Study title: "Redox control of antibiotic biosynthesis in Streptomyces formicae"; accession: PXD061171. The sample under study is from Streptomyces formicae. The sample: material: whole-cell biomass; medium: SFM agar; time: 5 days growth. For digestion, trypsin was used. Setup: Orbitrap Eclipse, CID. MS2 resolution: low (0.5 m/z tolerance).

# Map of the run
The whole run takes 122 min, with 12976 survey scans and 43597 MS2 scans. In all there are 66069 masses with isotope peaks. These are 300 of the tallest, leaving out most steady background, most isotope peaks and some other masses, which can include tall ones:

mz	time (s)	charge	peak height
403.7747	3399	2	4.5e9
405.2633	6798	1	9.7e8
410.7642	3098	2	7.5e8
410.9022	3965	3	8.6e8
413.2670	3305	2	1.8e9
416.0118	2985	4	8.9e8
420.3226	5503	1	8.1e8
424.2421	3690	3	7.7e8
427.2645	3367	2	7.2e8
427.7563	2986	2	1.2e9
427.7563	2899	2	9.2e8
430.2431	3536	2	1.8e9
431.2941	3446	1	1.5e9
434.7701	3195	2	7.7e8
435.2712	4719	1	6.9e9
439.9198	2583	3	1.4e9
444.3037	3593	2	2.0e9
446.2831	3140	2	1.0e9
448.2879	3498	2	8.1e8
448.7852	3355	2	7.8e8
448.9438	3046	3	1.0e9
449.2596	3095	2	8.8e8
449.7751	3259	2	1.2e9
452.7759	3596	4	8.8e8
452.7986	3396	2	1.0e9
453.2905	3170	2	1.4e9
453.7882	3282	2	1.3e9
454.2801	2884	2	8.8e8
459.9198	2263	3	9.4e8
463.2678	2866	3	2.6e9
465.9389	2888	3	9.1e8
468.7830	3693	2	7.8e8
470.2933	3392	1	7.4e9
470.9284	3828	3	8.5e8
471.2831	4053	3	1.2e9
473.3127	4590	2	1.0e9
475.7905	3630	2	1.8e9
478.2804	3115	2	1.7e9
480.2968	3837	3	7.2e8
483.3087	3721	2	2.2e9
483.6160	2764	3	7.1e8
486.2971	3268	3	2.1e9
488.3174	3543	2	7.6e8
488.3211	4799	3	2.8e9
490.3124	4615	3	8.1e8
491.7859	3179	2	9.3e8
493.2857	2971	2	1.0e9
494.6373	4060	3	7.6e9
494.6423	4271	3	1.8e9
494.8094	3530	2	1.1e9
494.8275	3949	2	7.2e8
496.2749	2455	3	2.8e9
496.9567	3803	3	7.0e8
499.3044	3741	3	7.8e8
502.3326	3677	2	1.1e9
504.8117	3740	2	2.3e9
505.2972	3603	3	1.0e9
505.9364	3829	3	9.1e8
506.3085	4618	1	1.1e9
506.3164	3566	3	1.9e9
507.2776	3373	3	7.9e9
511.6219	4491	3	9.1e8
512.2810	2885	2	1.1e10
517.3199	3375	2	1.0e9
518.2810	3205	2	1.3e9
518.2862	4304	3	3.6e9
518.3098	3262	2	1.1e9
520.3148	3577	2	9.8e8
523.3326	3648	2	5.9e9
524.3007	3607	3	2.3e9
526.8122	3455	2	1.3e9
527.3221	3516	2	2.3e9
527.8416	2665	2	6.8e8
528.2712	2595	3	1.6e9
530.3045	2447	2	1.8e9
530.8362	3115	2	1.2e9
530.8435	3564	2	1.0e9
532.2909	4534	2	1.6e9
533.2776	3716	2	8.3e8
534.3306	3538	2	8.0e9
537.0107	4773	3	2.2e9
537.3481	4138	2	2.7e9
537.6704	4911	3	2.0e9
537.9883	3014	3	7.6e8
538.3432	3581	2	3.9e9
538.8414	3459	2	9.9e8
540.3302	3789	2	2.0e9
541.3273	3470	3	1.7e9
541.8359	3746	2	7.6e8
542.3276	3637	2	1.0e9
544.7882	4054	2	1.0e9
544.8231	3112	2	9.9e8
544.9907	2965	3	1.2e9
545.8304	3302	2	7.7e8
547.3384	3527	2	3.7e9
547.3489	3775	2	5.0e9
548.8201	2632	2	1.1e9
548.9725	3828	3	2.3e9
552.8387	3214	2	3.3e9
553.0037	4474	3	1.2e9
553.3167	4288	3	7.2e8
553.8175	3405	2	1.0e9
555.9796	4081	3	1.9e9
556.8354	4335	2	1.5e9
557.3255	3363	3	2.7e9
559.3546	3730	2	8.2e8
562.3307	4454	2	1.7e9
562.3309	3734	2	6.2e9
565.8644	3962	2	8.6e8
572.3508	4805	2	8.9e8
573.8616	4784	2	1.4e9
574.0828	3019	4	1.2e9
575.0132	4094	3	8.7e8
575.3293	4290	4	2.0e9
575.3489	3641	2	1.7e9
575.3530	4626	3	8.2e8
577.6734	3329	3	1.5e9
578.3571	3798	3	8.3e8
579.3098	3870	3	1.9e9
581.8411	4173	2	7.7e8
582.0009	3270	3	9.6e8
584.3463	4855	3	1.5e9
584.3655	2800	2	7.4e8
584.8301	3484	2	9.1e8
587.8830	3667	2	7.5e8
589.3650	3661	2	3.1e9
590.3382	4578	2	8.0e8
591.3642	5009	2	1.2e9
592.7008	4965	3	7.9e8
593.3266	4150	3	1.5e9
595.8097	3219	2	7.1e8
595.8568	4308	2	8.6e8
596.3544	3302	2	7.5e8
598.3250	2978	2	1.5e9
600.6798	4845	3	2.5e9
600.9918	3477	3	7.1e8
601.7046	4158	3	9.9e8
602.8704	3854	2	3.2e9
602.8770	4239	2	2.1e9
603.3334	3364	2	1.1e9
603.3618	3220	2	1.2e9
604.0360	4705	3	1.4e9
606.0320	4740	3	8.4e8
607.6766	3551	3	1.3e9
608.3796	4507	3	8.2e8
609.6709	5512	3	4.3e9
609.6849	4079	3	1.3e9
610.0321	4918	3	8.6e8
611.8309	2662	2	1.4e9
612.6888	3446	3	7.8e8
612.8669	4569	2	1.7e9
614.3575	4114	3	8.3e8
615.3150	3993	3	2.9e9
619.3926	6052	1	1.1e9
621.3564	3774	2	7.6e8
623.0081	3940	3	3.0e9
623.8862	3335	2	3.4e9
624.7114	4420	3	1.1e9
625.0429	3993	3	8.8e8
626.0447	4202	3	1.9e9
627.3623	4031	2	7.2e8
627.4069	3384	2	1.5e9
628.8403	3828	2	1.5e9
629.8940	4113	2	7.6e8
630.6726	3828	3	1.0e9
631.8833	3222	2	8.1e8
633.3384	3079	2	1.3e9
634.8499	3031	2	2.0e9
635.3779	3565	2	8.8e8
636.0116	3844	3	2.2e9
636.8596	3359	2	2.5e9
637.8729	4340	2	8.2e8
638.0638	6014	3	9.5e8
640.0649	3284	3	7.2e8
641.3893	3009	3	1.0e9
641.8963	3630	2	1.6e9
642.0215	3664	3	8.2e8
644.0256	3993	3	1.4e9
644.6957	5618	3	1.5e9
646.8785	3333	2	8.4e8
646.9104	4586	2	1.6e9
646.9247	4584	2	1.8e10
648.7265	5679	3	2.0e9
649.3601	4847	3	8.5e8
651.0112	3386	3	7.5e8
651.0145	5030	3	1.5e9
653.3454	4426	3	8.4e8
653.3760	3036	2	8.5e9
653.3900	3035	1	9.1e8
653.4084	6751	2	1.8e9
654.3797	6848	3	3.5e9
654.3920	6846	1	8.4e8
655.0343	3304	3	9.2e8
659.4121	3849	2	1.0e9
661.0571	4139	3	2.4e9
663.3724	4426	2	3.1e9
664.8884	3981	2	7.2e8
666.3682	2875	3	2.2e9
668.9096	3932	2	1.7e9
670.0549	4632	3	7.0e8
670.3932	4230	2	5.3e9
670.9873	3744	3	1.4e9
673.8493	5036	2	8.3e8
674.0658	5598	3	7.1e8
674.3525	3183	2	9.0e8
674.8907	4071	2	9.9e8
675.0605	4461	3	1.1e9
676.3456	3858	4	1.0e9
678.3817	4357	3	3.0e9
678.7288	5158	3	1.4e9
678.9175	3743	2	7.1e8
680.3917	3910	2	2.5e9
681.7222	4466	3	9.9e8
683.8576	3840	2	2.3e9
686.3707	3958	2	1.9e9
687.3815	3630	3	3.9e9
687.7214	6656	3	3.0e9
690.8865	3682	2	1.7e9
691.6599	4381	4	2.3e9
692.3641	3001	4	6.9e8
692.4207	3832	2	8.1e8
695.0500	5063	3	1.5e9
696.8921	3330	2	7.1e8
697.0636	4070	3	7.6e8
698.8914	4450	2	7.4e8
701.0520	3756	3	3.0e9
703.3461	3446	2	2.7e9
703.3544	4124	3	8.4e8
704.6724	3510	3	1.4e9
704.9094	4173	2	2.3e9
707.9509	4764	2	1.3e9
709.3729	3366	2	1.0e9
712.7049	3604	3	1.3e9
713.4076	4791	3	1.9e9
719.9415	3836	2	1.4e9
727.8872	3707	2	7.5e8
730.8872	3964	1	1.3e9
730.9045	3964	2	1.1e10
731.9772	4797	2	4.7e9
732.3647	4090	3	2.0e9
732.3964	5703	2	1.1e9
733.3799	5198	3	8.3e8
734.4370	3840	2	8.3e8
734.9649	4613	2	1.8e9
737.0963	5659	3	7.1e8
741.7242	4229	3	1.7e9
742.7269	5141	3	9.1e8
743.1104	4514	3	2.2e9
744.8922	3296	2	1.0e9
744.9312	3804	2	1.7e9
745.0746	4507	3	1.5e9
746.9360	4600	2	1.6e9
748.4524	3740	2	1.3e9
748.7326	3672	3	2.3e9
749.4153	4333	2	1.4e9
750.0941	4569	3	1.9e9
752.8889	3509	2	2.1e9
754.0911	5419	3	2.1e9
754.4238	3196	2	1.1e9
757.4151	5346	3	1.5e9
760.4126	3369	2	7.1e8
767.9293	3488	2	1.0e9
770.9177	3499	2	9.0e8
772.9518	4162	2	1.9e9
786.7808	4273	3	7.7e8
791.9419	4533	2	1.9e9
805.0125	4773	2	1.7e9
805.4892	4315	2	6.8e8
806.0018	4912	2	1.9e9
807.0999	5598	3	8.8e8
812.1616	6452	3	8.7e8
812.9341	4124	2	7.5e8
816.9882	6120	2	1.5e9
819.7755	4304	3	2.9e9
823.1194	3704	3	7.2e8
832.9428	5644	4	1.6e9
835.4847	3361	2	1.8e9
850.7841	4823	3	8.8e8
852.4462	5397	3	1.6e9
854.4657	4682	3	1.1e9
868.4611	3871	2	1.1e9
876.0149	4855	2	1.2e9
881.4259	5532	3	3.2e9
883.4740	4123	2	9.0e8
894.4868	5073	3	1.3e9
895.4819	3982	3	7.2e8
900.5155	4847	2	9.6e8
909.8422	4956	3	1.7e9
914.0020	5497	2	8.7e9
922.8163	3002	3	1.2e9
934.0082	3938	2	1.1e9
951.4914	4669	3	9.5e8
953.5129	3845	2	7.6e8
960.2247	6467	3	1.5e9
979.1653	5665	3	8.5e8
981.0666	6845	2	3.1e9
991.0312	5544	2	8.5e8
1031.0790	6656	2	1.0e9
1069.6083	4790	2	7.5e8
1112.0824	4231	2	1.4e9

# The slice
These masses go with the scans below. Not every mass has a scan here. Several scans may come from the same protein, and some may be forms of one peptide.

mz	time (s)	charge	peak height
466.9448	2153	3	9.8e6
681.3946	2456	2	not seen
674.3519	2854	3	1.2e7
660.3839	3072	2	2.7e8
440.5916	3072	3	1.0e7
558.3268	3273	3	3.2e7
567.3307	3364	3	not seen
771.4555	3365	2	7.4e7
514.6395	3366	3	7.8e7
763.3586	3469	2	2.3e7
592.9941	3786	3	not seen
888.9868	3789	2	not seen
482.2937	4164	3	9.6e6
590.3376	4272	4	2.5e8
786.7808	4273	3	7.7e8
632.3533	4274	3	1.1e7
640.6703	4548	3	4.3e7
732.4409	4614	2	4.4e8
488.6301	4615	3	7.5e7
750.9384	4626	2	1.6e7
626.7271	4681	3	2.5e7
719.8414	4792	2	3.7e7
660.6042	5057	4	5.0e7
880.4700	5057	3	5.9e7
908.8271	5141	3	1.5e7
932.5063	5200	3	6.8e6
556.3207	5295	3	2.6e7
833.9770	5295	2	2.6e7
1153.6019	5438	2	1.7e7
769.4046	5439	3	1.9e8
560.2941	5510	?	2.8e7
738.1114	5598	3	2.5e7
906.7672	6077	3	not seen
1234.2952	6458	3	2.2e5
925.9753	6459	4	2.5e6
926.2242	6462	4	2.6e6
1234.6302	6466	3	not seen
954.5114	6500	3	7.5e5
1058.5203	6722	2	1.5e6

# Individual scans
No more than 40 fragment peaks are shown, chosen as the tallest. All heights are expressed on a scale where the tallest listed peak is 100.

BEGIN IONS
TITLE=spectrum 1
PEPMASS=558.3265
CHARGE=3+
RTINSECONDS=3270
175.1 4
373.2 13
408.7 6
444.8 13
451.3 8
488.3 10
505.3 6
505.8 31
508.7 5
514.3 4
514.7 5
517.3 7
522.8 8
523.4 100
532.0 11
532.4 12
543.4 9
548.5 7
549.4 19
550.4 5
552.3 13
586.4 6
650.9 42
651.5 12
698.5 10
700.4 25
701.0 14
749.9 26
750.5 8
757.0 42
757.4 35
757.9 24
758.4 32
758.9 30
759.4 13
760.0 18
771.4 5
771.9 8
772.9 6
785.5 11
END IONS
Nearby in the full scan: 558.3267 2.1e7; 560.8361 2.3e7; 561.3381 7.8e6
Peptide call: [TMTpro]-LRQGESPVEVVR
P(correct): 90%
Source protein: histidine kinase (KY5_1430c, A0A291Q4I7)
Annotation: 175.1 is y1; 373.2 is y3; 444.8 is b5(2+); 488.3 is b6(2+); 552.3 is precursor-18(3+); 586.4 is b8(2+); 650.9 is b9(2+); 698.5 is y6; 700.4 is b10(2+); 749.9 is b11(2+); 785.5 is y7

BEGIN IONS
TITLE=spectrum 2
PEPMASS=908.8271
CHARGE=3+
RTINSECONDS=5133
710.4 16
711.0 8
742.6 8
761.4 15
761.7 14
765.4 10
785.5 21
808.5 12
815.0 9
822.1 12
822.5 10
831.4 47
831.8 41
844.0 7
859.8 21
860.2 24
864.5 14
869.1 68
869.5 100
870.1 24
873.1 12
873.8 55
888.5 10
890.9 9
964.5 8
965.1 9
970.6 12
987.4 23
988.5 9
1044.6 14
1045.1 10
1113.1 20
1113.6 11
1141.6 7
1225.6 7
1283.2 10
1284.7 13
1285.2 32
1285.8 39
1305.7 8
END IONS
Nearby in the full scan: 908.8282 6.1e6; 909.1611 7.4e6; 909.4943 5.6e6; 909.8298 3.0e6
Peptide call: [TMTpro]-AFFDSDK[TMTpro]PVAQIC[Carbamidomethyl]HGPLLT
P(correct): 99%
Source protein: ThiJ/PfpI family protein (KY5_3164, A0A291Q977)
Annotation: 710.4 is b7(2+); 742.6 is b14(3+); 761.7 is b15(3+); 785.5 is b4; 808.5 is b9(2+); 831.4 is b17(3+); 844.0 is b10(2+); 869.5 is y13(2+); 964.5 is b12(2+); 970.6 is y15(2+); 987.4 is b6; 988.5 is b6 iso1; 1044.6 is b13(2+); 1113.1 is b14(2+); 1141.6 is b15(2+); 1305.7 is y12

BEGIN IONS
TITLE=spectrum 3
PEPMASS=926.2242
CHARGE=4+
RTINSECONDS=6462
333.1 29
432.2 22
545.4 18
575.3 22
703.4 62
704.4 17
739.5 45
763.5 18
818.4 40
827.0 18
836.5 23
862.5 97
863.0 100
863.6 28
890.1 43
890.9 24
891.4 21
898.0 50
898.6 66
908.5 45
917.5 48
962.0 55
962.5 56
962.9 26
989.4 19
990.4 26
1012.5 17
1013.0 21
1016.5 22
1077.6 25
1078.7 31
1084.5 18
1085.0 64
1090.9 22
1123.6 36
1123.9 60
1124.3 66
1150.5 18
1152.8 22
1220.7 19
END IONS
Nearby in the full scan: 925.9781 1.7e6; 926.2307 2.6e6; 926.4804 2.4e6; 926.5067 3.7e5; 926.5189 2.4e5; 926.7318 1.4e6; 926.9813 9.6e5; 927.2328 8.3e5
Peptide call: [TMTpro]-VTAYPALELDM[Oxidation]QAAGATFQDAEAVVDGTLVSAR selected as M+1
P(correct): 90%
Source protein: ThiJ/PfpI family protein (KY5_3164, A0A291Q977)
Annotation: 333.1 is y3; 432.2 is y4; 545.4 is y5; 575.3 is b8(2+); 703.4 is y7; 704.4 is y7 iso1; 739.5 is b4; 818.4 is y8; 827.0 is b12(2+); 836.5 is b5; 890.1 is y17(2+); 917.5 is y9; 962.5 is b16(2+); 989.4 is y20(2+); 1013.0 is b17(2+); 1016.5 is y10; 1150.5 is b19(2+)

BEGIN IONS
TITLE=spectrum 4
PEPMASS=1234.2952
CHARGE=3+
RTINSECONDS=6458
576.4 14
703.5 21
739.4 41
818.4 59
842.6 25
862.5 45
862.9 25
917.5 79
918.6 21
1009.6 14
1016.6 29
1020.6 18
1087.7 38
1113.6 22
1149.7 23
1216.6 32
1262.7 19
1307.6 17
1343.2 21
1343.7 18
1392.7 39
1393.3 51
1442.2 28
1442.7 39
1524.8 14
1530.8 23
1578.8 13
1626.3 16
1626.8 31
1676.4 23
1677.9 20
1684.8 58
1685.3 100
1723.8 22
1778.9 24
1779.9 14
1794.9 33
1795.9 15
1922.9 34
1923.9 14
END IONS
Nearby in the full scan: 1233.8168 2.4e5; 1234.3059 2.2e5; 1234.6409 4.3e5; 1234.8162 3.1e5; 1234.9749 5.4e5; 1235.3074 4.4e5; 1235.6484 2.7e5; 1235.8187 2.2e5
Peptide call: [TMTpro]-VTAYPALELDM[Oxidation]QAAGATFQDAEAVVDGTLVSAR
P(correct): 99%
Source protein: ThiJ/PfpI family protein (KY5_3164, A0A291Q977)
Annotation: 576.4 is b3; 703.5 is y7; 739.4 is b4; 818.4 is y8; 862.5 is b13(2+); 917.5 is y9; 918.6 is y9 iso1; 1016.6 is y10; 1020.6 is b7; 1087.7 is y11; 1149.7 is b8; 1216.6 is y12; 1262.7 is b9; 1307.6 is b22(2+); 1343.2 is b23(2+); 1392.7 is b24(2+); 1442.2 is b25(2+); 1524.8 is b11; 1530.8 is y15; 1578.8 is b28(2+); 1626.3 is b29-18(2+); 1677.9 is y16; 1685.3 is b30(2+); 1723.8 is b13; 1778.9 is y17; 1779.9 is y17 iso1; 1794.9 is b14; 1795.9 is b14 iso1; 1922.9 is b16; 1923.9 is b16 iso1

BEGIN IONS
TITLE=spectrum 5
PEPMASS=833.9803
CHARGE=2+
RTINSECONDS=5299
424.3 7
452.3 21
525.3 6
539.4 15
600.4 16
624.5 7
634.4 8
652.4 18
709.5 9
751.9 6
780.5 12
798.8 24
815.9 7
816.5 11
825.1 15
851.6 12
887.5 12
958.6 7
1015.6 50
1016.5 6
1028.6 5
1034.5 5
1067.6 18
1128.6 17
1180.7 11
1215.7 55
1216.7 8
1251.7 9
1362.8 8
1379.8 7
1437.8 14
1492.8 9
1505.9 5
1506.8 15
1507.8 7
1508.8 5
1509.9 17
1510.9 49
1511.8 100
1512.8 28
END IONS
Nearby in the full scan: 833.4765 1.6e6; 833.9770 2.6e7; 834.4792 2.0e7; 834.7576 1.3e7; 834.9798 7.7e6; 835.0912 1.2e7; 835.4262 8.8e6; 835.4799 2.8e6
Peptide call: [TMTpro]-FSIGAASELAQLR
P(correct): 90%
Source protein: Secreted protein (KY5_2687c, A0A291Q892)
Annotation: 424.3 is a1; 452.3 is b1; 539.4 is b2; 600.4 is y5; 624.5 is a3; 634.4 is b3-18; 652.4 is b3; 709.5 is b4; 780.5 is b5; 816.5 is y7; 825.1 is precursor-18(2+); 851.6 is b6; 887.5 is y8; 958.6 is y9; 1015.6 is y10; 1016.5 is y10 iso1; 1067.6 is b8; 1128.6 is y11; 1180.7 is b9; 1215.7 is y12; 1216.7 is y12 iso1; 1251.7 is b10; 1362.8 is b11-17; 1379.8 is b11; 1492.8 is b12

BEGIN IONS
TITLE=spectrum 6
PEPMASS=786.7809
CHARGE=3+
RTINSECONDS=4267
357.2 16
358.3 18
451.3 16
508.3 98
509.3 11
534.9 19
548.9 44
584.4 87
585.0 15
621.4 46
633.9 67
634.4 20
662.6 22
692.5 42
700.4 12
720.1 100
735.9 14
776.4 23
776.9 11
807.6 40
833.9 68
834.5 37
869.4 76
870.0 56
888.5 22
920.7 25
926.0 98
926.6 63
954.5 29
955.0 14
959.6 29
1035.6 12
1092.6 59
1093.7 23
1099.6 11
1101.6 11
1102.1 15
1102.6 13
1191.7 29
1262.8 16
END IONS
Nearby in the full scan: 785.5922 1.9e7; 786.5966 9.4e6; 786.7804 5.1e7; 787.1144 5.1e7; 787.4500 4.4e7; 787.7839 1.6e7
Peptide call: [TMTpro]-QQVVEAHAVGDLDALGK[TMTpro]
P(correct): 99%
Source protein: ATPase involved in DNA repair (KY5_1296, A0A291Q4B5)
Annotation: 451.3 is y1; 508.3 is y2; 509.3 is y2 iso1; 548.9 is b7(2+); 584.4 is b8(2+); 621.4 is y3; 633.9 is b9(2+); 662.6 is b10(2+); 692.5 is y4; 700.4 is y11(2+); 720.1 is b11(2+); 735.9 is y12(2+); 776.4 is b12(2+); 807.6 is y5; 833.9 is b13(2+); 869.4 is b14(2+); 888.5 is b5; 920.7 is y6; 926.0 is b15(2+); 954.5 is b16(2+) or y16-18(2+); 959.6 is b6; 1035.6 is y7; 1092.6 is y8; 1093.7 is y8 iso1; 1191.7 is y9; 1262.8 is y10

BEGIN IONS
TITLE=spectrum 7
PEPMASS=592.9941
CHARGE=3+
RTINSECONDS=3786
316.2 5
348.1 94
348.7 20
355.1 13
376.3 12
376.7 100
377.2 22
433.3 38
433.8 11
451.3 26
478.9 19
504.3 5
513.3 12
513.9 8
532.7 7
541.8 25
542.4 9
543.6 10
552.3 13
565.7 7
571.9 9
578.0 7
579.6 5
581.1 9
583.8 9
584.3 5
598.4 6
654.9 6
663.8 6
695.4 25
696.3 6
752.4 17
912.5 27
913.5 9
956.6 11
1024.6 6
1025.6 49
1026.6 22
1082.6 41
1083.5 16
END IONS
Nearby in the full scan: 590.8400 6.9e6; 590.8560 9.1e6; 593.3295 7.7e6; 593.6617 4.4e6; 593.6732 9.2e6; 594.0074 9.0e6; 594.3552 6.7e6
Peptide call: [TMTpro]-VYESELGPM[Oxidation]K[TMTpro]
P(correct): 99%
Source protein: N-acetylneuraminate synthase (KY5_4998, A0A291QES1)
Annotation: 348.1 is y3(2+); 376.3 is a1; 376.7 is y4(2+); 433.3 is y5(2+); 451.3 is y1; 504.3 is b6-18(2+); 513.3 is b6(2+); 541.8 is b7(2+) or y7(2+); 598.4 is y2; 654.9 is b9-18(2+); 663.8 is b9(2+); 695.4 is y3; 752.4 is y4; 912.5 is b5; 913.5 is b5 iso1; 1025.6 is b6; 1026.6 is b6 iso1; 1082.6 is b7; 1083.5 is b7 iso1

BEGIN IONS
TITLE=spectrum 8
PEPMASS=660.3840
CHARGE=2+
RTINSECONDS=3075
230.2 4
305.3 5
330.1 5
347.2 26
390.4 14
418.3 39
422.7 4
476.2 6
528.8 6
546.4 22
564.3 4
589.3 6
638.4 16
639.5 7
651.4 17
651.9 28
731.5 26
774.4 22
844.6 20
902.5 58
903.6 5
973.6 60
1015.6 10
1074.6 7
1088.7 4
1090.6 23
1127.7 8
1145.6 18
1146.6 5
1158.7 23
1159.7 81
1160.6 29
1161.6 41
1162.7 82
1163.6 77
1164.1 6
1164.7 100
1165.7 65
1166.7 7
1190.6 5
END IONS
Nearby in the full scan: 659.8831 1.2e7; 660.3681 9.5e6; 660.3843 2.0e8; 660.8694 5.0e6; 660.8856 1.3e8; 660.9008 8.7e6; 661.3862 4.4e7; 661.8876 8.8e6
Peptide call: [TMTpro]-LQGQIETAR
P(correct): 99%
Source protein: ATPase involved in DNA repair (KY5_1296, A0A291Q4B5)
Annotation: 330.1 is y3-17; 347.2 is y3; 390.4 is a1; 418.3 is b1; 476.2 is y4; 546.4 is b2; 589.3 is y5; 651.4 is precursor-18(2+); 731.5 is b4; 774.4 is y7; 844.6 is b5; 902.5 is y8; 903.6 is y8 iso1; 973.6 is b6; 1074.6 is b7; 1127.7 is b8-18; 1145.6 is b8; 1146.6 is b8 iso1

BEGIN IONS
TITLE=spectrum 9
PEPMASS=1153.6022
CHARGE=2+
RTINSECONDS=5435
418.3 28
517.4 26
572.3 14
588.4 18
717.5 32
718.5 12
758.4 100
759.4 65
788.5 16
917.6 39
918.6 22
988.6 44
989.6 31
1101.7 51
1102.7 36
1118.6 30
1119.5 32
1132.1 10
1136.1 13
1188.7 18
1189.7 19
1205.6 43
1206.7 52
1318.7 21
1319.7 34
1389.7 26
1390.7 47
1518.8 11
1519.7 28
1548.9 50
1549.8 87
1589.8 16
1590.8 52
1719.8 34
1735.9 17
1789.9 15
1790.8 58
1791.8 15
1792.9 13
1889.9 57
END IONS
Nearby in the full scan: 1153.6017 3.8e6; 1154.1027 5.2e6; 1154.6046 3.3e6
Peptide call: [TMTpro]-LVAEAEALSGSTDWGPTAAR
P(correct): 99%
Source protein: ATPase involved in DNA repair (KY5_1296, A0A291Q4B5)
Annotation: 418.3 is b1 or y4; 517.4 is b2; 572.3 is y6; 588.4 is b3; 717.5 is b4; 718.5 is b4 iso1; 758.4 is y7; 788.5 is b5; 917.6 is b6; 918.6 is b6 iso1; 988.6 is b7; 989.6 is b7 iso1; 1101.7 is b8; 1102.7 is b8 iso1; 1118.6 is y11; 1188.7 is b9; 1205.6 is y12; 1318.7 is y13; 1389.7 is y14; 1518.8 is y15; 1548.9 is b13; 1589.8 is y16; 1789.9 is y18

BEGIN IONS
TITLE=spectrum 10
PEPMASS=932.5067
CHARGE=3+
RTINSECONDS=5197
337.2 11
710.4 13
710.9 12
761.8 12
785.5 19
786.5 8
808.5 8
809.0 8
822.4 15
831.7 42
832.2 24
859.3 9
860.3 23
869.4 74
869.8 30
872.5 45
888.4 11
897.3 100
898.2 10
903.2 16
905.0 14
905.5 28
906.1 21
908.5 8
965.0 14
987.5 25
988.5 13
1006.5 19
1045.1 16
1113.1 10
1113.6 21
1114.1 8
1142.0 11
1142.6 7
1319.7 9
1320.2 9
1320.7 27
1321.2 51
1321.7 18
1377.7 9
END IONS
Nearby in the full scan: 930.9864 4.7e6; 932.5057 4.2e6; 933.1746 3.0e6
Relative to scan 2, this peptide measures about 71.04 Da heavier. The peaks in common include that scan's b4, b6, b7(2+), b9(2+), b12(2+), b15(2+), b15(3+) and b17(3+). Shifted by that mass, divided by the ion's charge: scan 2's y13(2+) to 905.5 (y14(2+) here), y15(2+) to 1006.5 (y16(2+) here).
Peptide call: [TMTpro]-AFFDSDK[TMTpro]PVAQIC[Carbamidomethyl]HGPLLTA
P(correct): 90%
Source protein: ThiJ/PfpI family protein (KY5_3164, A0A291Q977)
Annotation: 710.4 is b7(2+); 761.8 is b15(3+); 785.5 is b4; 786.5 is b4 iso1; 808.5 is b9(2+); 831.7 is b17(3+); 869.4 is b18(3+); 872.5 is b5; 903.2 is b19(3+); 905.5 is y14(2+); 908.5 is b11(2+); 965.0 is b12(2+); 987.5 is b6; 988.5 is b6 iso1; 1006.5 is y16(2+); 1113.6 is b14(2+); 1142.0 is b15(2+)

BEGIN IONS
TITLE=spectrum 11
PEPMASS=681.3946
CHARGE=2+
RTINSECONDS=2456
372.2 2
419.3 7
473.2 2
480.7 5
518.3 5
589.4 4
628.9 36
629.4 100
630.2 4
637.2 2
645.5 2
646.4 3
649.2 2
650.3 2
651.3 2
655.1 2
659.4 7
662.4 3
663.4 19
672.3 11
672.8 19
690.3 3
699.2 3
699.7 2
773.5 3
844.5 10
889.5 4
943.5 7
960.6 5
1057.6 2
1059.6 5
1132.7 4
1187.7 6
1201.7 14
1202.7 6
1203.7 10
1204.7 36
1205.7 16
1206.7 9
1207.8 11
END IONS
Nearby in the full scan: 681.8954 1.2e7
Peptide call: [TMTpro]-NVATAQAVQR
P(correct): 99%
Source protein: Putative membrane protein (KY5_4282c, A0A291QBX6)
Annotation: 419.3 is b1; 473.2 is y4; 518.3 is b2; 589.4 is b3; 662.4 is a4; 690.3 is b4; 773.5 is y7; 844.5 is y8; 889.5 is b6; 960.6 is b7; 1059.6 is b8; 1187.7 is b9

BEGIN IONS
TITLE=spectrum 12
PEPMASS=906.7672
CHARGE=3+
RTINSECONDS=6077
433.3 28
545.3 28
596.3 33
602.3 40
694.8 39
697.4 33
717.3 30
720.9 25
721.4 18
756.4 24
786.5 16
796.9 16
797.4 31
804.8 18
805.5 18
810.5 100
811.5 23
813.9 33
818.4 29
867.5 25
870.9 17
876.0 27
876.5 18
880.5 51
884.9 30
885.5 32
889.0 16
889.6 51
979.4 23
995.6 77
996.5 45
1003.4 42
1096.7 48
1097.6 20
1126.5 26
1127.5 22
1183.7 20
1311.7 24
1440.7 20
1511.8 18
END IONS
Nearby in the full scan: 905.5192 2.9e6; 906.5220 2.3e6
Peptide call: [TMTpro]-ELFADPEGGC[Carbamidomethyl]VLFDFDGPIC[Carbamidomethyl]R
P(correct): 90%
Source protein: Aminoglycoside phosphotransferase domain-containing protein (KY5_3774c, A0A291QAY2)
Annotation: 545.3 is y4; 602.3 is y5; 717.3 is y6; 796.9 is b12(2+); 870.9 is b13(2+) or y15(2+); 880.5 is b5; 979.4 is y8; 1126.5 is y9; 1127.5 is y9 iso1; 1183.7 is b19-18(2+)

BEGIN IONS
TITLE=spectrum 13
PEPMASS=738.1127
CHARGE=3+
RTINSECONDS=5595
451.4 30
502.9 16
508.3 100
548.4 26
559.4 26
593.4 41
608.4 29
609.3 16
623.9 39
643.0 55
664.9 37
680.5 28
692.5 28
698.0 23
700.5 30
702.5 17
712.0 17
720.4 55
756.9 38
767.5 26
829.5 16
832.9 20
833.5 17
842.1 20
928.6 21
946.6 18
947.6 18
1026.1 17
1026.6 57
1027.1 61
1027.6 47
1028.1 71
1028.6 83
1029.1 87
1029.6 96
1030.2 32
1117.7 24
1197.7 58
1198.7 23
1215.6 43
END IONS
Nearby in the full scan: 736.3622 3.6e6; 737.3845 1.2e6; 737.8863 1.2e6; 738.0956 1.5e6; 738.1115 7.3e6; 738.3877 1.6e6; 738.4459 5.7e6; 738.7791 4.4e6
Peptide call: [TMTpro]-K[TMTpro]YDGLVVEIGLLER
P(correct): 90%
Source protein: ATPase involved in DNA repair (KY5_1296, A0A291Q4B5)
Annotation: 508.3 is b3(2+); 593.4 is b5(2+); 643.0 is b6(2+); 692.5 is b7(2+); 700.5 is y6; 756.9 is b8(2+); 829.5 is y7; 842.1 is b10(2+); 928.6 is y8; 1197.7 is y11; 1198.7 is y11 iso1

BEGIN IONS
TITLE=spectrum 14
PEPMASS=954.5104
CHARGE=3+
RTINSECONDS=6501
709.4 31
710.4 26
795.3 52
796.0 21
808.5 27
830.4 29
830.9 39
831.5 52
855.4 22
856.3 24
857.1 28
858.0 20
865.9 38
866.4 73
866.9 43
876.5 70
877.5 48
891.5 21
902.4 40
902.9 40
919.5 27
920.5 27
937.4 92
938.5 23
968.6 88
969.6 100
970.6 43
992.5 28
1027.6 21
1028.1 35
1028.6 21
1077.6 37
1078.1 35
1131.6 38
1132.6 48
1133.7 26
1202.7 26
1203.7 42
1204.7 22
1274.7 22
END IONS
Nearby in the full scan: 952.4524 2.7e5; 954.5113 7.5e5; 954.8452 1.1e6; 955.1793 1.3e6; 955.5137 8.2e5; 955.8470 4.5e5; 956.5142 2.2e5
Peptide call: [TMTpro]-IDELTPLSDGGWAAYPAGVVWALR
P(correct): 60%
Source protein: Galactokinase (galK, A0A291QA35), if the peptide is right
Annotation: 795.3 is b12(2+); 830.4 is b13(2+); 857.1 is b14-18(2+); 866.4 is b14(2+); 876.5 is b5; 877.5 is b5 iso1; 968.6 is y9; 1131.6 is y10; 1202.7 is y11

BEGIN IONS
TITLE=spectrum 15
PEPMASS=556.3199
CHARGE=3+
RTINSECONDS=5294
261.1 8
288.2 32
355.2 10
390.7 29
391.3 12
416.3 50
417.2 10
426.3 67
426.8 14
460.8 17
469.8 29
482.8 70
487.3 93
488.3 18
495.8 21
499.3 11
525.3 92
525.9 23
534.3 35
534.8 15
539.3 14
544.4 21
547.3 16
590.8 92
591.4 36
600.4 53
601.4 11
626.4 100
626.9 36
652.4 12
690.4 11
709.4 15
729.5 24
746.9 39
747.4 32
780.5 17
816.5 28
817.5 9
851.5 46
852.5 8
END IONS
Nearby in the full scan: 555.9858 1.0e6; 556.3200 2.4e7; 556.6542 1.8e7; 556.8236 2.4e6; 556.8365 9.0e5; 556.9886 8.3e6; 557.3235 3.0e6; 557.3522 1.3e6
The same neutral mass as scan 5, at another charge and at about the same time. Shared peaks include scan 5's b2, b3, b4, b5, b6, y5 and y7.
Peptide call: [TMTpro]-FSIGAASELAQLR
P(correct): 99%
Source protein: Secreted protein (KY5_2687c, A0A291Q892)
Annotation: 288.2 is y2; 416.3 is y3; 417.2 is y3 iso1; 426.3 is b6(2+); 460.8 is b7-18(2+); 469.8 is b7(2+); 487.3 is y4; 488.3 is y4 iso1; 499.3 is y10-18(2+); 525.3 is b8-18(2+); 534.3 is b8(2+); 539.3 is b2; 590.8 is b9(2+); 600.4 is y5; 601.4 is y5 iso1; 626.4 is b10(2+); 652.4 is b3; 690.4 is b11(2+); 709.4 is b4; 729.5 is y6; 746.9 is b12(2+); 780.5 is b5; 816.5 is y7; 817.5 is y7 iso1; 851.5 is b6; 852.5 is b6 iso1

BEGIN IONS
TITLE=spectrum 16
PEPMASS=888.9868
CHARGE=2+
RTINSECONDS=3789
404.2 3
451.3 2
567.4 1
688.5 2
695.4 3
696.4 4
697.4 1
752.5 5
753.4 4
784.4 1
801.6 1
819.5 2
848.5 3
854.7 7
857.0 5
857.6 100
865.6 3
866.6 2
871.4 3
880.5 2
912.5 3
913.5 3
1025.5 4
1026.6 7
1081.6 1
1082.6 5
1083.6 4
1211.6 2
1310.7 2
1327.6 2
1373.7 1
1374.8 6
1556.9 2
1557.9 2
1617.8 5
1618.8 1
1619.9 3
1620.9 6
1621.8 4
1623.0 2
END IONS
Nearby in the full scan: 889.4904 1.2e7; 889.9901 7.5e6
Same neutral mass as scan 7, in a different charge state and at about the same time. Shared peaks include scan 7's b5, b6, b7, y1, y3 and y4.
Peptide call: [TMTpro]-VYESELGPM[Oxidation]K[TMTpro]
P(correct): 90%
Source protein: N-acetylneuraminate synthase (KY5_4998, A0A291QES1)
Annotation: 404.2 is b1; 451.3 is y1; 567.4 is b2; 695.4 is y3; 696.4 is b3; 697.4 is b3 iso1; 752.5 is y4; 848.5 is y5-17; 865.6 is y5; 912.5 is b5; 1025.5 is b6; 1081.6 is y7; 1082.6 is b7; 1083.6 is b7 iso1; 1373.7 is y9

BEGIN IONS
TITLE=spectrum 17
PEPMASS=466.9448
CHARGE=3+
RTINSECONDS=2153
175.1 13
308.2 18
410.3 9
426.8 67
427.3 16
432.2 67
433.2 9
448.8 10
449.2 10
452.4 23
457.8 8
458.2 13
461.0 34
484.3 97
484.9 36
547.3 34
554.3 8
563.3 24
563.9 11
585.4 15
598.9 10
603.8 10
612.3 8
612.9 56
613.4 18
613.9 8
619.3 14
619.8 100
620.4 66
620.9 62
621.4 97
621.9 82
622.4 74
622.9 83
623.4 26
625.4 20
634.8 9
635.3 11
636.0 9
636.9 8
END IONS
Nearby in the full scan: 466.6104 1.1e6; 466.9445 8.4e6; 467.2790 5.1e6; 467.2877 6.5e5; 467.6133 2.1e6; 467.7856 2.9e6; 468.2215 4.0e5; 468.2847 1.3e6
Peptide call: [TMTpro]-K[TMTpro]DDGTVR
P(correct): 95%
Source protein: Kinase protein (KY5_6289, A0A291QIF5)
Annotation: 175.1 is y1; 426.8 is b2(2+); 432.2 is y4; 433.2 is y4 iso1; 461.0 is precursor-18(3+); 484.3 is b3(2+); 547.3 is y5; 563.3 is b5(2+); 612.9 is b6(2+)

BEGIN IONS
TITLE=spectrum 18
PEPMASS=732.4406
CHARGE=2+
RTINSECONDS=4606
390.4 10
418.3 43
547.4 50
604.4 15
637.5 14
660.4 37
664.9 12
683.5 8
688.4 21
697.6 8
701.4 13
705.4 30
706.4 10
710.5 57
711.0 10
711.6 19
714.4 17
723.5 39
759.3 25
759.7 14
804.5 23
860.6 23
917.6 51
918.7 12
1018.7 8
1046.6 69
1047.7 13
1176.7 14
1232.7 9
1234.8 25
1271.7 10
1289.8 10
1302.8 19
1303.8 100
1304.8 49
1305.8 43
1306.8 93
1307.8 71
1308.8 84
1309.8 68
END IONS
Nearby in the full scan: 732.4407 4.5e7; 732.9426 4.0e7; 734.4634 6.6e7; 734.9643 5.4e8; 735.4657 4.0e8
Peptide call: [TMTpro]-LELVTGTGTLR
P(correct): 99%
Source protein: Kinase protein (KY5_6289, A0A291QIF5)
Annotation: 390.4 is a1; 418.3 is b1; 547.4 is y5 or b2; 604.4 is y6; 660.4 is b3; 688.4 is y7-17; 705.4 is y7; 706.4 is y7 iso1; 723.5 is precursor-18(2+); 759.7 is b4; 804.5 is y8; 860.6 is b5; 917.6 is y9 or b6; 1018.7 is b7; 1046.6 is y10; 1047.7 is y10 iso1; 1176.7 is b9; 1271.7 is b10-18; 1289.8 is b10

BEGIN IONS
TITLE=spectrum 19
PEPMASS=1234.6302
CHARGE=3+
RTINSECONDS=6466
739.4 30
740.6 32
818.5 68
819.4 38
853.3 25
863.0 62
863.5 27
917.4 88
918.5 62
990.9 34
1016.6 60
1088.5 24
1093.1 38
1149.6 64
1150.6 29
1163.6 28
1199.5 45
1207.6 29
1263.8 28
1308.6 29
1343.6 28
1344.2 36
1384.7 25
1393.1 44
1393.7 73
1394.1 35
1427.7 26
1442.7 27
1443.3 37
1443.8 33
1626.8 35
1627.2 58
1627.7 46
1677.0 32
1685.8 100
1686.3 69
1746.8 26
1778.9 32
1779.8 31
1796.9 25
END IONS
Peptide call: [TMTpro]-VTAYPALELDM[Oxidation]QAAGATFQDAEAVVDGTLVSAR selected as M+1
P(correct): 40%
Could also be: [TMTpro]-VTAYPALELDM[Oxidation]Q[Deamidated]AAGATFQDAEAVVDGTLVSAR [15%]
Deamidation and a 13C precursor both add about 1 Da.
Source protein: ThiJ/PfpI family protein (KY5_3164, A0A291Q977), if the peptide is right
Annotation, assuming the first: 739.4 is b4; 818.5 is y8; 819.4 is y8 iso1; 917.4 is y9; 918.5 is y9 iso1; 1016.6 is y10; 1149.6 is b8; 1150.6 is b8 iso1; 1207.6 is b20(2+); 1343.6 is b23(2+); 1384.7 is y14-18; 1393.1 is b24(2+); 1442.7 is b25(2+); 1778.9 is y17; 1779.8 is y17 iso1

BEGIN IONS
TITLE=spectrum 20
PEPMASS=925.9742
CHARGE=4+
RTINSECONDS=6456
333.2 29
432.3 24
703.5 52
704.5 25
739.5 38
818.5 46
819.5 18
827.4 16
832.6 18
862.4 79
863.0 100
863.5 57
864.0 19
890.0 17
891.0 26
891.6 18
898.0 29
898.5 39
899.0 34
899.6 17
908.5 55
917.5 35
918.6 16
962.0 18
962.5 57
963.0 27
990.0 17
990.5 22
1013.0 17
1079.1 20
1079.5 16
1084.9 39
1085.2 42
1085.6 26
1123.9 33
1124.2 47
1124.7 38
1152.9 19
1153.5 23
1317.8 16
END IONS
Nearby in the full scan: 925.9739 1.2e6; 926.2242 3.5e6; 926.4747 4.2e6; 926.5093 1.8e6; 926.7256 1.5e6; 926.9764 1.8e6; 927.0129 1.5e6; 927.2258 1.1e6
The same neutral mass as scan 4, at another charge and at about the same time. The peaks in common include that scan's b4, b13(2+), y7, y8 and y9.
Peptide call: [TMTpro]-VTAYPALELDM[Oxidation]QAAGATFQDAEAVVDGTLVSAR
P(correct): 90%
Source protein: ThiJ/PfpI family protein (KY5_3164, A0A291Q977)
Annotation: 333.2 is y3; 432.3 is y4; 703.5 is y7; 704.5 is y7 iso1; 739.5 is b4; 818.5 is y8; 819.5 is y8 iso1; 862.4 is b13(2+); 890.0 is y17(2+); 898.0 is b14(2+); 917.5 is y9; 918.6 is y9 iso1; 962.0 is b16(2+); 990.0 is y20(2+); 1013.0 is b17(2+)

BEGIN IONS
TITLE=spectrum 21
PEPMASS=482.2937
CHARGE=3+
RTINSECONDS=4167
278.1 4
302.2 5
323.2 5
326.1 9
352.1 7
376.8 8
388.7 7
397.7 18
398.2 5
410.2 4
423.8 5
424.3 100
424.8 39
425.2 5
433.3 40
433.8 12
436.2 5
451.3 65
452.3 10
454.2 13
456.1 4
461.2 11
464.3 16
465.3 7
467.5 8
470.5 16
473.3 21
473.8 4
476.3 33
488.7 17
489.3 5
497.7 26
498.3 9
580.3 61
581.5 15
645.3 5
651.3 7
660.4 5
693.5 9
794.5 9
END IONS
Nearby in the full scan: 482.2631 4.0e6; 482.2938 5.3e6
Peptide call: [TMTpro]-FLGATAEK[TMTpro]
P(correct): 99%
Source protein: Universal stress protein (KY5_4324c, A0A291QCJ1)
Annotation: 376.8 is y4(2+); 388.7 is b5-18(2+); 397.7 is b5(2+); 424.3 is a1; 433.3 is b6(2+) or y1-18; 451.3 is y1; 476.3 is precursor-18(3+); 497.7 is b7(2+) or y7(2+); 580.3 is y2; 581.5 is y2 iso1; 651.3 is y3; 693.5 is b4; 794.5 is b5

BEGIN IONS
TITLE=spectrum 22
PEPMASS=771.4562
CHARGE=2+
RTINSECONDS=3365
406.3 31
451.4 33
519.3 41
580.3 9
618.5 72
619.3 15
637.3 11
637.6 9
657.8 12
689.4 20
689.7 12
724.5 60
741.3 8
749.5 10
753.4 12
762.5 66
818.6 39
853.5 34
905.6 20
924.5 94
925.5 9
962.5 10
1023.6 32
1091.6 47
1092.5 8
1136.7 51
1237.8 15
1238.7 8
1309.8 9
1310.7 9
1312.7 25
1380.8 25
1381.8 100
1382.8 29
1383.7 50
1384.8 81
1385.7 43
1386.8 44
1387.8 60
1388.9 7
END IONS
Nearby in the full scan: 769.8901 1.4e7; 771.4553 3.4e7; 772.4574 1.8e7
Peptide call: [TMTpro]-TLVAESGEK[TMTpro]
P(correct): 99%
Source protein: Kinase protein (KY5_6289, A0A291QIF5)
Annotation: 406.3 is b1; 451.4 is y1; 519.3 is b2; 580.3 is y2; 618.5 is b3; 619.3 is b3 iso1; 637.3 is y3; 689.4 is b4; 724.5 is y4; 762.5 is precursor-18(2+); 818.6 is b5; 853.5 is y5; 905.6 is b6; 924.5 is y6; 925.5 is y6 iso1; 962.5 is b7; 1023.6 is y7; 1091.6 is b8; 1092.5 is b8 iso1; 1136.7 is y8

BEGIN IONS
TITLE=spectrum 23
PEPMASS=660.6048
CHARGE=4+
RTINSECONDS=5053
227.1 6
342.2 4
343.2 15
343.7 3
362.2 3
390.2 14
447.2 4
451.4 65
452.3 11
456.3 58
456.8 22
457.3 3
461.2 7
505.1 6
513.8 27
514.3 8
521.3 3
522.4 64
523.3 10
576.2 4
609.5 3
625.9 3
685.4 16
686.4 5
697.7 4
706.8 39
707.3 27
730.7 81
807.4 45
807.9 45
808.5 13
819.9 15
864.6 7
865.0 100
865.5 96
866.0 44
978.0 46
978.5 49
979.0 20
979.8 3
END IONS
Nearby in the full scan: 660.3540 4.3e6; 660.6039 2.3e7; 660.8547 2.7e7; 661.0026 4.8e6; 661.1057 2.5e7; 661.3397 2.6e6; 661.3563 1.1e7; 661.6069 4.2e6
Peptide call: [TMTpro]-AGGAVAFVDAEHALDPEYAK[TMTpro]
P(correct): 90%
Source protein: Protein RecA (recA, A0A291QH82)
Annotation: 343.2 is y3(2+); 451.4 is y1; 452.3 is y1 iso1; 456.3 is y5(2+); 513.8 is y6(2+); 522.4 is y2; 523.3 is y2 iso1; 685.4 is y3; 686.4 is y3 iso1; 807.4 is b14(2+); 865.0 is b15(2+); 978.0 is b17(2+)

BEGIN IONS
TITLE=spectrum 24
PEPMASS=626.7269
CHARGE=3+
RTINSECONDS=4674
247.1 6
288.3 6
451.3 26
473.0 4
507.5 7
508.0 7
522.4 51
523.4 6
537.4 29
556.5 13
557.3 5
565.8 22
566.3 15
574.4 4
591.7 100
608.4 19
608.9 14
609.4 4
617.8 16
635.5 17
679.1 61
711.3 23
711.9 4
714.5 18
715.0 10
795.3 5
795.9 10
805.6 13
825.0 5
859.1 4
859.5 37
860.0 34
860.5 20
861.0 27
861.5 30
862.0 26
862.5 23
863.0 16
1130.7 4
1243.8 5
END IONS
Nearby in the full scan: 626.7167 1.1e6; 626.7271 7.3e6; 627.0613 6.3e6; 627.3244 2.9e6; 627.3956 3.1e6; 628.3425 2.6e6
Peptide call: [TMTpro]-QREILEGLIAK[TMTpro]
P(correct): 99%
Source protein: Kinase protein (KY5_6289, A0A291QIF5)
Annotation: 451.3 is y1; 473.0 is b5(2+); 522.4 is y2; 523.4 is y2 iso1; 537.4 is b6(2+); 565.8 is b7(2+); 635.5 is y3; 679.1 is b9(2+); 714.5 is b10(2+) or y10-18(2+); 805.6 is y5; 1130.7 is b7; 1243.8 is b8

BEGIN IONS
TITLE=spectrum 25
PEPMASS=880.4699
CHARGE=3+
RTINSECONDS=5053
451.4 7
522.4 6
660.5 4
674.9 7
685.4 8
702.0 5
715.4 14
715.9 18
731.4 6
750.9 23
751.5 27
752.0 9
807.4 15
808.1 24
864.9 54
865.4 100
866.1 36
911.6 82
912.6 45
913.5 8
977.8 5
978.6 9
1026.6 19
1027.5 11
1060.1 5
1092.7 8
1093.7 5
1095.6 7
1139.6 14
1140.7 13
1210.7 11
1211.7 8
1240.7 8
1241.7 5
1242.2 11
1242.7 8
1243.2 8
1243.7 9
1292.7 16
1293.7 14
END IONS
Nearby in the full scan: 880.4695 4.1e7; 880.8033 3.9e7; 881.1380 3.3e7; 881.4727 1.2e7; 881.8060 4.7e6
The same neutral mass as scan 23, at another charge and at about the same time. Recurring here: scan 23's b14(2+), b15(2+), y1, y2 and y3.
Peptide call: [TMTpro]-AGGAVAFVDAEHALDPEYAK[TMTpro]
P(correct): 99%
Source protein: Protein RecA (recA, A0A291QH82)
Annotation: 451.4 is y1; 522.4 is y2; 660.5 is b5; 685.4 is y3; 715.4 is b12(2+); 731.4 is b6; 750.9 is b13(2+); 807.4 is b14(2+); 865.4 is b15(2+); 911.6 is y5; 912.6 is y5 iso1; 1026.6 is y6; 1027.5 is y6 iso1; 1092.7 is b9; 1093.7 is b9 iso1; 1139.6 is y7; 1140.7 is y7 iso1; 1210.7 is y8; 1211.7 is y8 iso1; 1292.7 is b11; 1293.7 is b11 iso1

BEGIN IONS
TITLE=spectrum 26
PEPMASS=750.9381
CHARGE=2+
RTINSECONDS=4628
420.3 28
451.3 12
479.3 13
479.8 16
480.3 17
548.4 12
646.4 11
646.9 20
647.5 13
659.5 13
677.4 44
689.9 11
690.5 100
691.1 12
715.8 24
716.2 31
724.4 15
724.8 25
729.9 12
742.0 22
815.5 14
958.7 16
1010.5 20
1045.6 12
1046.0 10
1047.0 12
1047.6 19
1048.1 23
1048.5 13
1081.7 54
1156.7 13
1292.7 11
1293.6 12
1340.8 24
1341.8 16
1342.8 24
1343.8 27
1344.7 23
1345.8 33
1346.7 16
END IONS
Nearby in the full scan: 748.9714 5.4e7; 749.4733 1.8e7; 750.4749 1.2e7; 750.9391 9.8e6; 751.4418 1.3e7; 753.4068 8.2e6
Peptide call: [TMTpro]-DAGPGLLVEAVR
P(correct): 90%
Source protein: DNA-binding response regulator, LuxR family (KY5_7292c, A0A291QKF8)
Annotation: 420.3 is b1; 548.4 is b3; 742.0 is precursor-18(2+); 815.5 is b6; 1010.5 is y10; 1081.7 is y11; 1156.7 is b9

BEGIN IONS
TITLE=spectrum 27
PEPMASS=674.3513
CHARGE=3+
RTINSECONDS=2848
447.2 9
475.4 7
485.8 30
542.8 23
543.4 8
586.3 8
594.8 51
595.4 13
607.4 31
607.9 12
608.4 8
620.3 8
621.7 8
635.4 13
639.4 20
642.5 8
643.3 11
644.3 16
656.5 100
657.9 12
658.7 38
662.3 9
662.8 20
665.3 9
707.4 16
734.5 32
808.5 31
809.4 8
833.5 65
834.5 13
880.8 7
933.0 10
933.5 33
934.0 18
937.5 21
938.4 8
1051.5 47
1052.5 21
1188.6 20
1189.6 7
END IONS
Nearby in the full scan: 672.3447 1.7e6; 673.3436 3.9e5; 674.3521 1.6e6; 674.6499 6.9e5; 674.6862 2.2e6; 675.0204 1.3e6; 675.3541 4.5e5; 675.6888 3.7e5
Peptide call: [TMTpro]-AVC[Carbamidomethyl]VVHNETSTGVTSR
P(correct): 99%
Source protein: Tritium exchange subunit (KY5_0746c, A0A291Q2R8)
Annotation: 475.4 is b2; 485.8 is b6(2+); 542.8 is b7(2+); 594.8 is y11(2+); 607.4 is a3 or b8(2+); 620.3 is y6; 635.4 is b3; 644.3 is y12(2+); 657.9 is b9(2+); 707.4 is y7; 734.5 is b4; 808.5 is y8; 809.4 is y8 iso1; 833.5 is b5; 834.5 is b5 iso1; 880.8 is b14(2+); 937.5 is y9; 938.4 is y9 iso1; 1051.5 is y10; 1052.5 is y10 iso1; 1188.6 is y11; 1189.6 is y11 iso1

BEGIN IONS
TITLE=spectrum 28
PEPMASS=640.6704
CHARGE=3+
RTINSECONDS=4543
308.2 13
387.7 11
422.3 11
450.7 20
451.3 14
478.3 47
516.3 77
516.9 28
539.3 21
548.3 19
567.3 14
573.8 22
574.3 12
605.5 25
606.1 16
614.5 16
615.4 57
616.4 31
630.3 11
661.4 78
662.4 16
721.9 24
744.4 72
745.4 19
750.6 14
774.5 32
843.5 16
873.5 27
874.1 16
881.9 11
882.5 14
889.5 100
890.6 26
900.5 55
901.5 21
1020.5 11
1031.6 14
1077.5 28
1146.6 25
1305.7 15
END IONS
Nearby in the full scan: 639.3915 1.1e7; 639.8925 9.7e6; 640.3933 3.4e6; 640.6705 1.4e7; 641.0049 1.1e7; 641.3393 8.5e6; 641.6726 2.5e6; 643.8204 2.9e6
Peptide call: [TMTpro]-EGGLIDMGVEHGFVR
P(correct): 99%
Source protein: Protein RecA (recA, A0A291QH82)
Annotation: 308.2 is y5(2+); 387.7 is b5(2+); 422.3 is y7(2+); 450.7 is y8(2+); 478.3 is y4; 516.3 is y9(2+); 539.3 is b8(2+); 548.3 is b3; 573.8 is y10(2+); 615.4 is y5; 616.4 is y5 iso1; 630.3 is y11(2+); 661.4 is b4; 662.4 is b4 iso1; 721.9 is b11(2+); 744.4 is y6; 745.4 is y6 iso1; 750.6 is b12(2+); 774.5 is b5; 843.5 is y7; 873.5 is b14(2+); 882.5 is y8-18; 889.5 is b6; 890.6 is b6 iso1; 900.5 is y8; 901.5 is y8 iso1; 1020.5 is b7; 1031.6 is y9; 1077.5 is b8; 1146.6 is y10; 1305.7 is b10

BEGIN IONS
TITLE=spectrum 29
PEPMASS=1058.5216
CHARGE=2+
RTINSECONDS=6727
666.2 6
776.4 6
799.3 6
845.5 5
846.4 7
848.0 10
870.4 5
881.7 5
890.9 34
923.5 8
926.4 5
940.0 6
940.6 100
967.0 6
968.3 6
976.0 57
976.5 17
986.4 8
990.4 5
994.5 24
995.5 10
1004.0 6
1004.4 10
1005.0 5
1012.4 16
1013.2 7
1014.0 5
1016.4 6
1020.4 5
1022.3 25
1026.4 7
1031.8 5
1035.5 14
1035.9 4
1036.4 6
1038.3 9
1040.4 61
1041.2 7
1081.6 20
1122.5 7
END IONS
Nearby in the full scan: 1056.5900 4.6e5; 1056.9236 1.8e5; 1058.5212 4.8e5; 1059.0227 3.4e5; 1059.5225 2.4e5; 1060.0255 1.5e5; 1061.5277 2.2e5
Peptide call: [TMTpro]-GIDWFASPWDTEAVAF
P(correct): 90%
Source protein: N-acetylneuraminate synthase (KY5_4998, A0A291QES1)
Annotation: 776.4 is b4; 923.5 is b5; 976.5 is b6-18; 994.5 is b6; 995.5 is b6 iso1; 1035.5 is y9; 1081.6 is b7; 1122.5 is y10

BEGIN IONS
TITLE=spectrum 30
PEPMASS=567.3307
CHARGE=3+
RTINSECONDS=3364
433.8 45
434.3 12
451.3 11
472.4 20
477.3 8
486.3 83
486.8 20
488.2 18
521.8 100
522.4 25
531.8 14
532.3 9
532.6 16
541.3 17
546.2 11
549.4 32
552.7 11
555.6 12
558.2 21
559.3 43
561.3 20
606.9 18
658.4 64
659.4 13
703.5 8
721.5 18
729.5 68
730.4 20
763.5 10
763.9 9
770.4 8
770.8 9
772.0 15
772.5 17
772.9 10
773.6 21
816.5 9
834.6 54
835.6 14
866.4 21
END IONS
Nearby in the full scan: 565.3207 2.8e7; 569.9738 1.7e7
Peptide call: [TMTpro]-TTLTLHAVANAQR
P(correct): 99%
Source protein: Protein RecA (recA, A0A291QH82)
Annotation: 433.8 is y8(2+); 477.3 is b6-18(2+); 486.3 is b6(2+); 488.2 is y4; 521.8 is b7(2+); 559.3 is y5; 606.9 is b9(2+); 658.4 is y6; 659.4 is y6 iso1; 703.5 is b4-18; 721.5 is b4; 729.5 is y7; 730.4 is y7 iso1; 763.5 is b12(2+); 816.5 is b5-18; 834.6 is b5; 835.6 is b5 iso1; 866.4 is y8

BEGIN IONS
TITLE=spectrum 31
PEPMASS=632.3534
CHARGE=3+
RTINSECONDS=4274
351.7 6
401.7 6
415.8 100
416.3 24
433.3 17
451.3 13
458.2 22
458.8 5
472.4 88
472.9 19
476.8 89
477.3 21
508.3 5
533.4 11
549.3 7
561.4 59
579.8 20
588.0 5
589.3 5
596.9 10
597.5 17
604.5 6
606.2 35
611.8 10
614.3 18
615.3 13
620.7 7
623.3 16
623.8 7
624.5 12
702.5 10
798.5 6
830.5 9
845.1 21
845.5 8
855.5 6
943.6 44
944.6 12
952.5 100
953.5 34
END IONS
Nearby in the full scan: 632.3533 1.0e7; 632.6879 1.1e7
Peptide call: [TMTpro]-HFLQIPGPTNVPDR
P(correct): 99%
Source protein: Tritium exchange subunit (KY5_0746c, A0A291Q2R8)
Annotation: 415.8 is b4(2+); 472.4 is b5(2+); 476.8 is y9(2+); 533.4 is y10(2+); 549.3 is b7(2+); 561.4 is a2; 589.3 is b2; 597.5 is y11(2+); 702.5 is b3; 798.5 is y7; 830.5 is b4; 855.5 is y8; 943.6 is b5; 944.6 is b5 iso1; 952.5 is y9; 953.5 is y9 iso1

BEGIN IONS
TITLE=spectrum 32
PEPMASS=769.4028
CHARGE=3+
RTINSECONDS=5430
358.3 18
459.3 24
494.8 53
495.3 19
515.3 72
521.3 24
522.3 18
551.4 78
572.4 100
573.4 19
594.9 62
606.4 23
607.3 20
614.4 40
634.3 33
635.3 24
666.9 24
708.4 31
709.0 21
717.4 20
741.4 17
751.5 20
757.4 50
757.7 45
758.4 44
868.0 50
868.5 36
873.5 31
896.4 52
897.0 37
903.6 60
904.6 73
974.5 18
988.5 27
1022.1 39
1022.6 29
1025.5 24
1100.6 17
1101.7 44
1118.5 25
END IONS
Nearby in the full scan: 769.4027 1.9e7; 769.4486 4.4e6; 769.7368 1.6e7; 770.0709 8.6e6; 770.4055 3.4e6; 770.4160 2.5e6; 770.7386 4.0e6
Same neutral mass as scan 9, in a different charge state and at about the same time. Recurring here: that scan's b7, b8, y6, y7 and y11.
Peptide call: [TMTpro]-LVAEAEALSGSTDWGPTAAR
P(correct): 90%
Source protein: ATPase involved in DNA repair (KY5_1296, A0A291Q4B5)
Annotation: 459.3 is b6(2+); 515.3 is y5; 572.4 is y6; 573.4 is y6 iso1; 614.4 is b10-18(2+); 666.9 is b11(2+); 708.4 is b12-18(2+); 717.4 is b4 or b12(2+); 741.4 is y7-17; 758.4 is y7; 868.0 is b14(2+); 873.5 is y8; 896.4 is b15(2+); 974.5 is y9; 988.5 is b7; 1022.1 is b18-18(2+); 1101.7 is b8; 1118.5 is y11

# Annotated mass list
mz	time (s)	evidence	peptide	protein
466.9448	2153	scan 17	[TMTpro]-K[TMTpro]DDGTVR	Kinase protein (A0A291QIF5)
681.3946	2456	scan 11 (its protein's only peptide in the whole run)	[TMTpro]-NVATAQAVQR	Putative membrane protein (A0A291QBX6) (rests on one peptide)
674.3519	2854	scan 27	[TMTpro]-AVC[Carbamidomethyl]VVHNETSTGVTSR	Tritium exchange subunit (A0A291Q2R8)
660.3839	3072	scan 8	[TMTpro]-LQGQIETAR	ATPase involved in DNA repair (A0A291Q4B5)
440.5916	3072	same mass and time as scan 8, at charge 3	[TMTpro]-LQGQIETAR	ATPase involved in DNA repair (A0A291Q4B5)
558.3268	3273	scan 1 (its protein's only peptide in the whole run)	[TMTpro]-LRQGESPVEVVR	histidine kinase (A0A291Q4I7) (rests on one peptide)
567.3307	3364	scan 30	[TMTpro]-TTLTLHAVANAQR	recA
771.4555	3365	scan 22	[TMTpro]-TLVAESGEK[TMTpro]	Kinase protein (A0A291QIF5)
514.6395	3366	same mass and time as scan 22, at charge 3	[TMTpro]-TLVAESGEK[TMTpro]	Kinase protein (A0A291QIF5)
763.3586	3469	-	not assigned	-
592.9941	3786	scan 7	[TMTpro]-VYESELGPM[Oxidation]K[TMTpro]	N-acetylneuraminate synthase (A0A291QES1)
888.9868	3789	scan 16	[TMTpro]-VYESELGPM[Oxidation]K[TMTpro]	N-acetylneuraminate synthase (A0A291QES1)
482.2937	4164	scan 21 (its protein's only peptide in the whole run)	[TMTpro]-FLGATAEK[TMTpro]	Universal stress protein (A0A291QCJ1) (rests on one peptide)
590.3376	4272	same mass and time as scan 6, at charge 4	[TMTpro]-QQVVEAHAVGDLDALGK[TMTpro]	ATPase involved in DNA repair (A0A291Q4B5)
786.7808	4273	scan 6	[TMTpro]-QQVVEAHAVGDLDALGK[TMTpro]	ATPase involved in DNA repair (A0A291Q4B5)
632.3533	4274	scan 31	[TMTpro]-HFLQIPGPTNVPDR	Tritium exchange subunit (A0A291Q2R8)
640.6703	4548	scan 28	[TMTpro]-EGGLIDMGVEHGFVR	recA
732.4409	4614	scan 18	[TMTpro]-LELVTGTGTLR	Kinase protein (A0A291QIF5)
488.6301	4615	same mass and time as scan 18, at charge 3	[TMTpro]-LELVTGTGTLR	Kinase protein (A0A291QIF5)
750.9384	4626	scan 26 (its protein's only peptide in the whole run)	[TMTpro]-DAGPGLLVEAVR	DNA-binding response regulator, LuxR family (A0A291QKF8) (rests on one peptide)
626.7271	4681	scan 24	[TMTpro]-QREILEGLIAK[TMTpro]	Kinase protein (A0A291QIF5)
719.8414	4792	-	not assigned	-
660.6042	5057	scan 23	[TMTpro]-AGGAVAFVDAEHALDPEYAK[TMTpro]	recA
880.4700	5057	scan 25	[TMTpro]-AGGAVAFVDAEHALDPEYAK[TMTpro]	recA
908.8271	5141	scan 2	[TMTpro]-AFFDSDK[TMTpro]PVAQIC[Carbamidomethyl]HGPLLT	ThiJ/PfpI family protein (A0A291Q977)
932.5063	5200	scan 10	[TMTpro]-AFFDSDK[TMTpro]PVAQIC[Carbamidomethyl]HGPLLTA	ThiJ/PfpI family protein (A0A291Q977)
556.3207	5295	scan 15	[TMTpro]-FSIGAASELAQLR	Secreted protein (A0A291Q892)
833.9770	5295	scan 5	[TMTpro]-FSIGAASELAQLR	Secreted protein (A0A291Q892)
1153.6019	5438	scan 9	[TMTpro]-LVAEAEALSGSTDWGPTAAR	ATPase involved in DNA repair (A0A291Q4B5)
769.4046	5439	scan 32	[TMTpro]-LVAEAEALSGSTDWGPTAAR	ATPase involved in DNA repair (A0A291Q4B5)
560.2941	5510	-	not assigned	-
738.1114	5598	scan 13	[TMTpro]-K[TMTpro]YDGLVVEIGLLER	ATPase involved in DNA repair (A0A291Q4B5)
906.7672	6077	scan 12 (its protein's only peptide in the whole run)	[TMTpro]-ELFADPEGGC[Carbamidomethyl]VLFDFDGPIC[Carbamidomethyl]R	Aminoglycoside phosphotransferase domain-containing protein (A0A291QAY2) (rests on one peptide)
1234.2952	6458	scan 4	[TMTpro]-VTAYPALELDM[Oxidation]QAAGATFQDAEAVVDGTLVSAR	ThiJ/PfpI family protein (A0A291Q977)
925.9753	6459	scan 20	[TMTpro]-VTAYPALELDM[Oxidation]QAAGATFQDAEAVVDGTLVSAR	ThiJ/PfpI family protein (A0A291Q977)
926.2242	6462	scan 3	[TMTpro]-VTAYPALELDM[Oxidation]QAAGATFQDAEAVVDGTLVSAR selected as M+1	ThiJ/PfpI family protein (A0A291Q977)
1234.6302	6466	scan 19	[TMTpro]-VTAYPALELDM[Oxidation]QAAGATFQDAEAVVDGTLVSAR selected as M+1 (only a guess)	ThiJ/PfpI family protein (A0A291Q977), if the peptide is right
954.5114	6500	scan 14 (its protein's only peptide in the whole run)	[TMTpro]-IDELTPLSDGGWAAYPAGVVWALR (uncertain)	galK, if the peptide is right (rests on one peptide)
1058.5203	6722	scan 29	[TMTpro]-GIDWFASPWDTEAVAF	N-acetylneuraminate synthase (A0A291QES1)

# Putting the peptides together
- Scans 2, 3, 4, 10 and 20: 3 peptides of ThiJ/PfpI family protein (KY5_3164, A0A291Q977). These scans cover residues 104-123 and 133-165 of its 188 residues. Scan 19 may belong here too.
- Scans 6, 8, 9, 13 and 32: 4 peptides of ATPase involved in DNA repair (KY5_1296, A0A291Q4B5). These scans cover residues 45-58, 79-95, 206-225 and 368-376 of its 410 residues.
- Scans 7, 16 and 29: 2 peptides of N-acetylneuraminate synthase (KY5_4998, A0A291QES1). These scans cover residues 113-128 and 285-294 of its 316 residues.
- Scans 17, 18, 22 and 24: 4 peptides of Kinase protein (KY5_6289, A0A291QIF5). These scans cover residues 11-19, 58-68, 347-357 and 415-421 of its 449 residues.
- Scans 23, 25, 28 and 30: 3 peptides of Protein RecA (recA, A0A291QH82). These scans cover residues 73-105 and 271-285 of its 374 residues.
- Scans 27 and 31: 2 peptides of Tritium exchange subunit (KY5_0746c, A0A291Q2R8). These scans cover residues 8-21 and 137-152 of its 388 residues.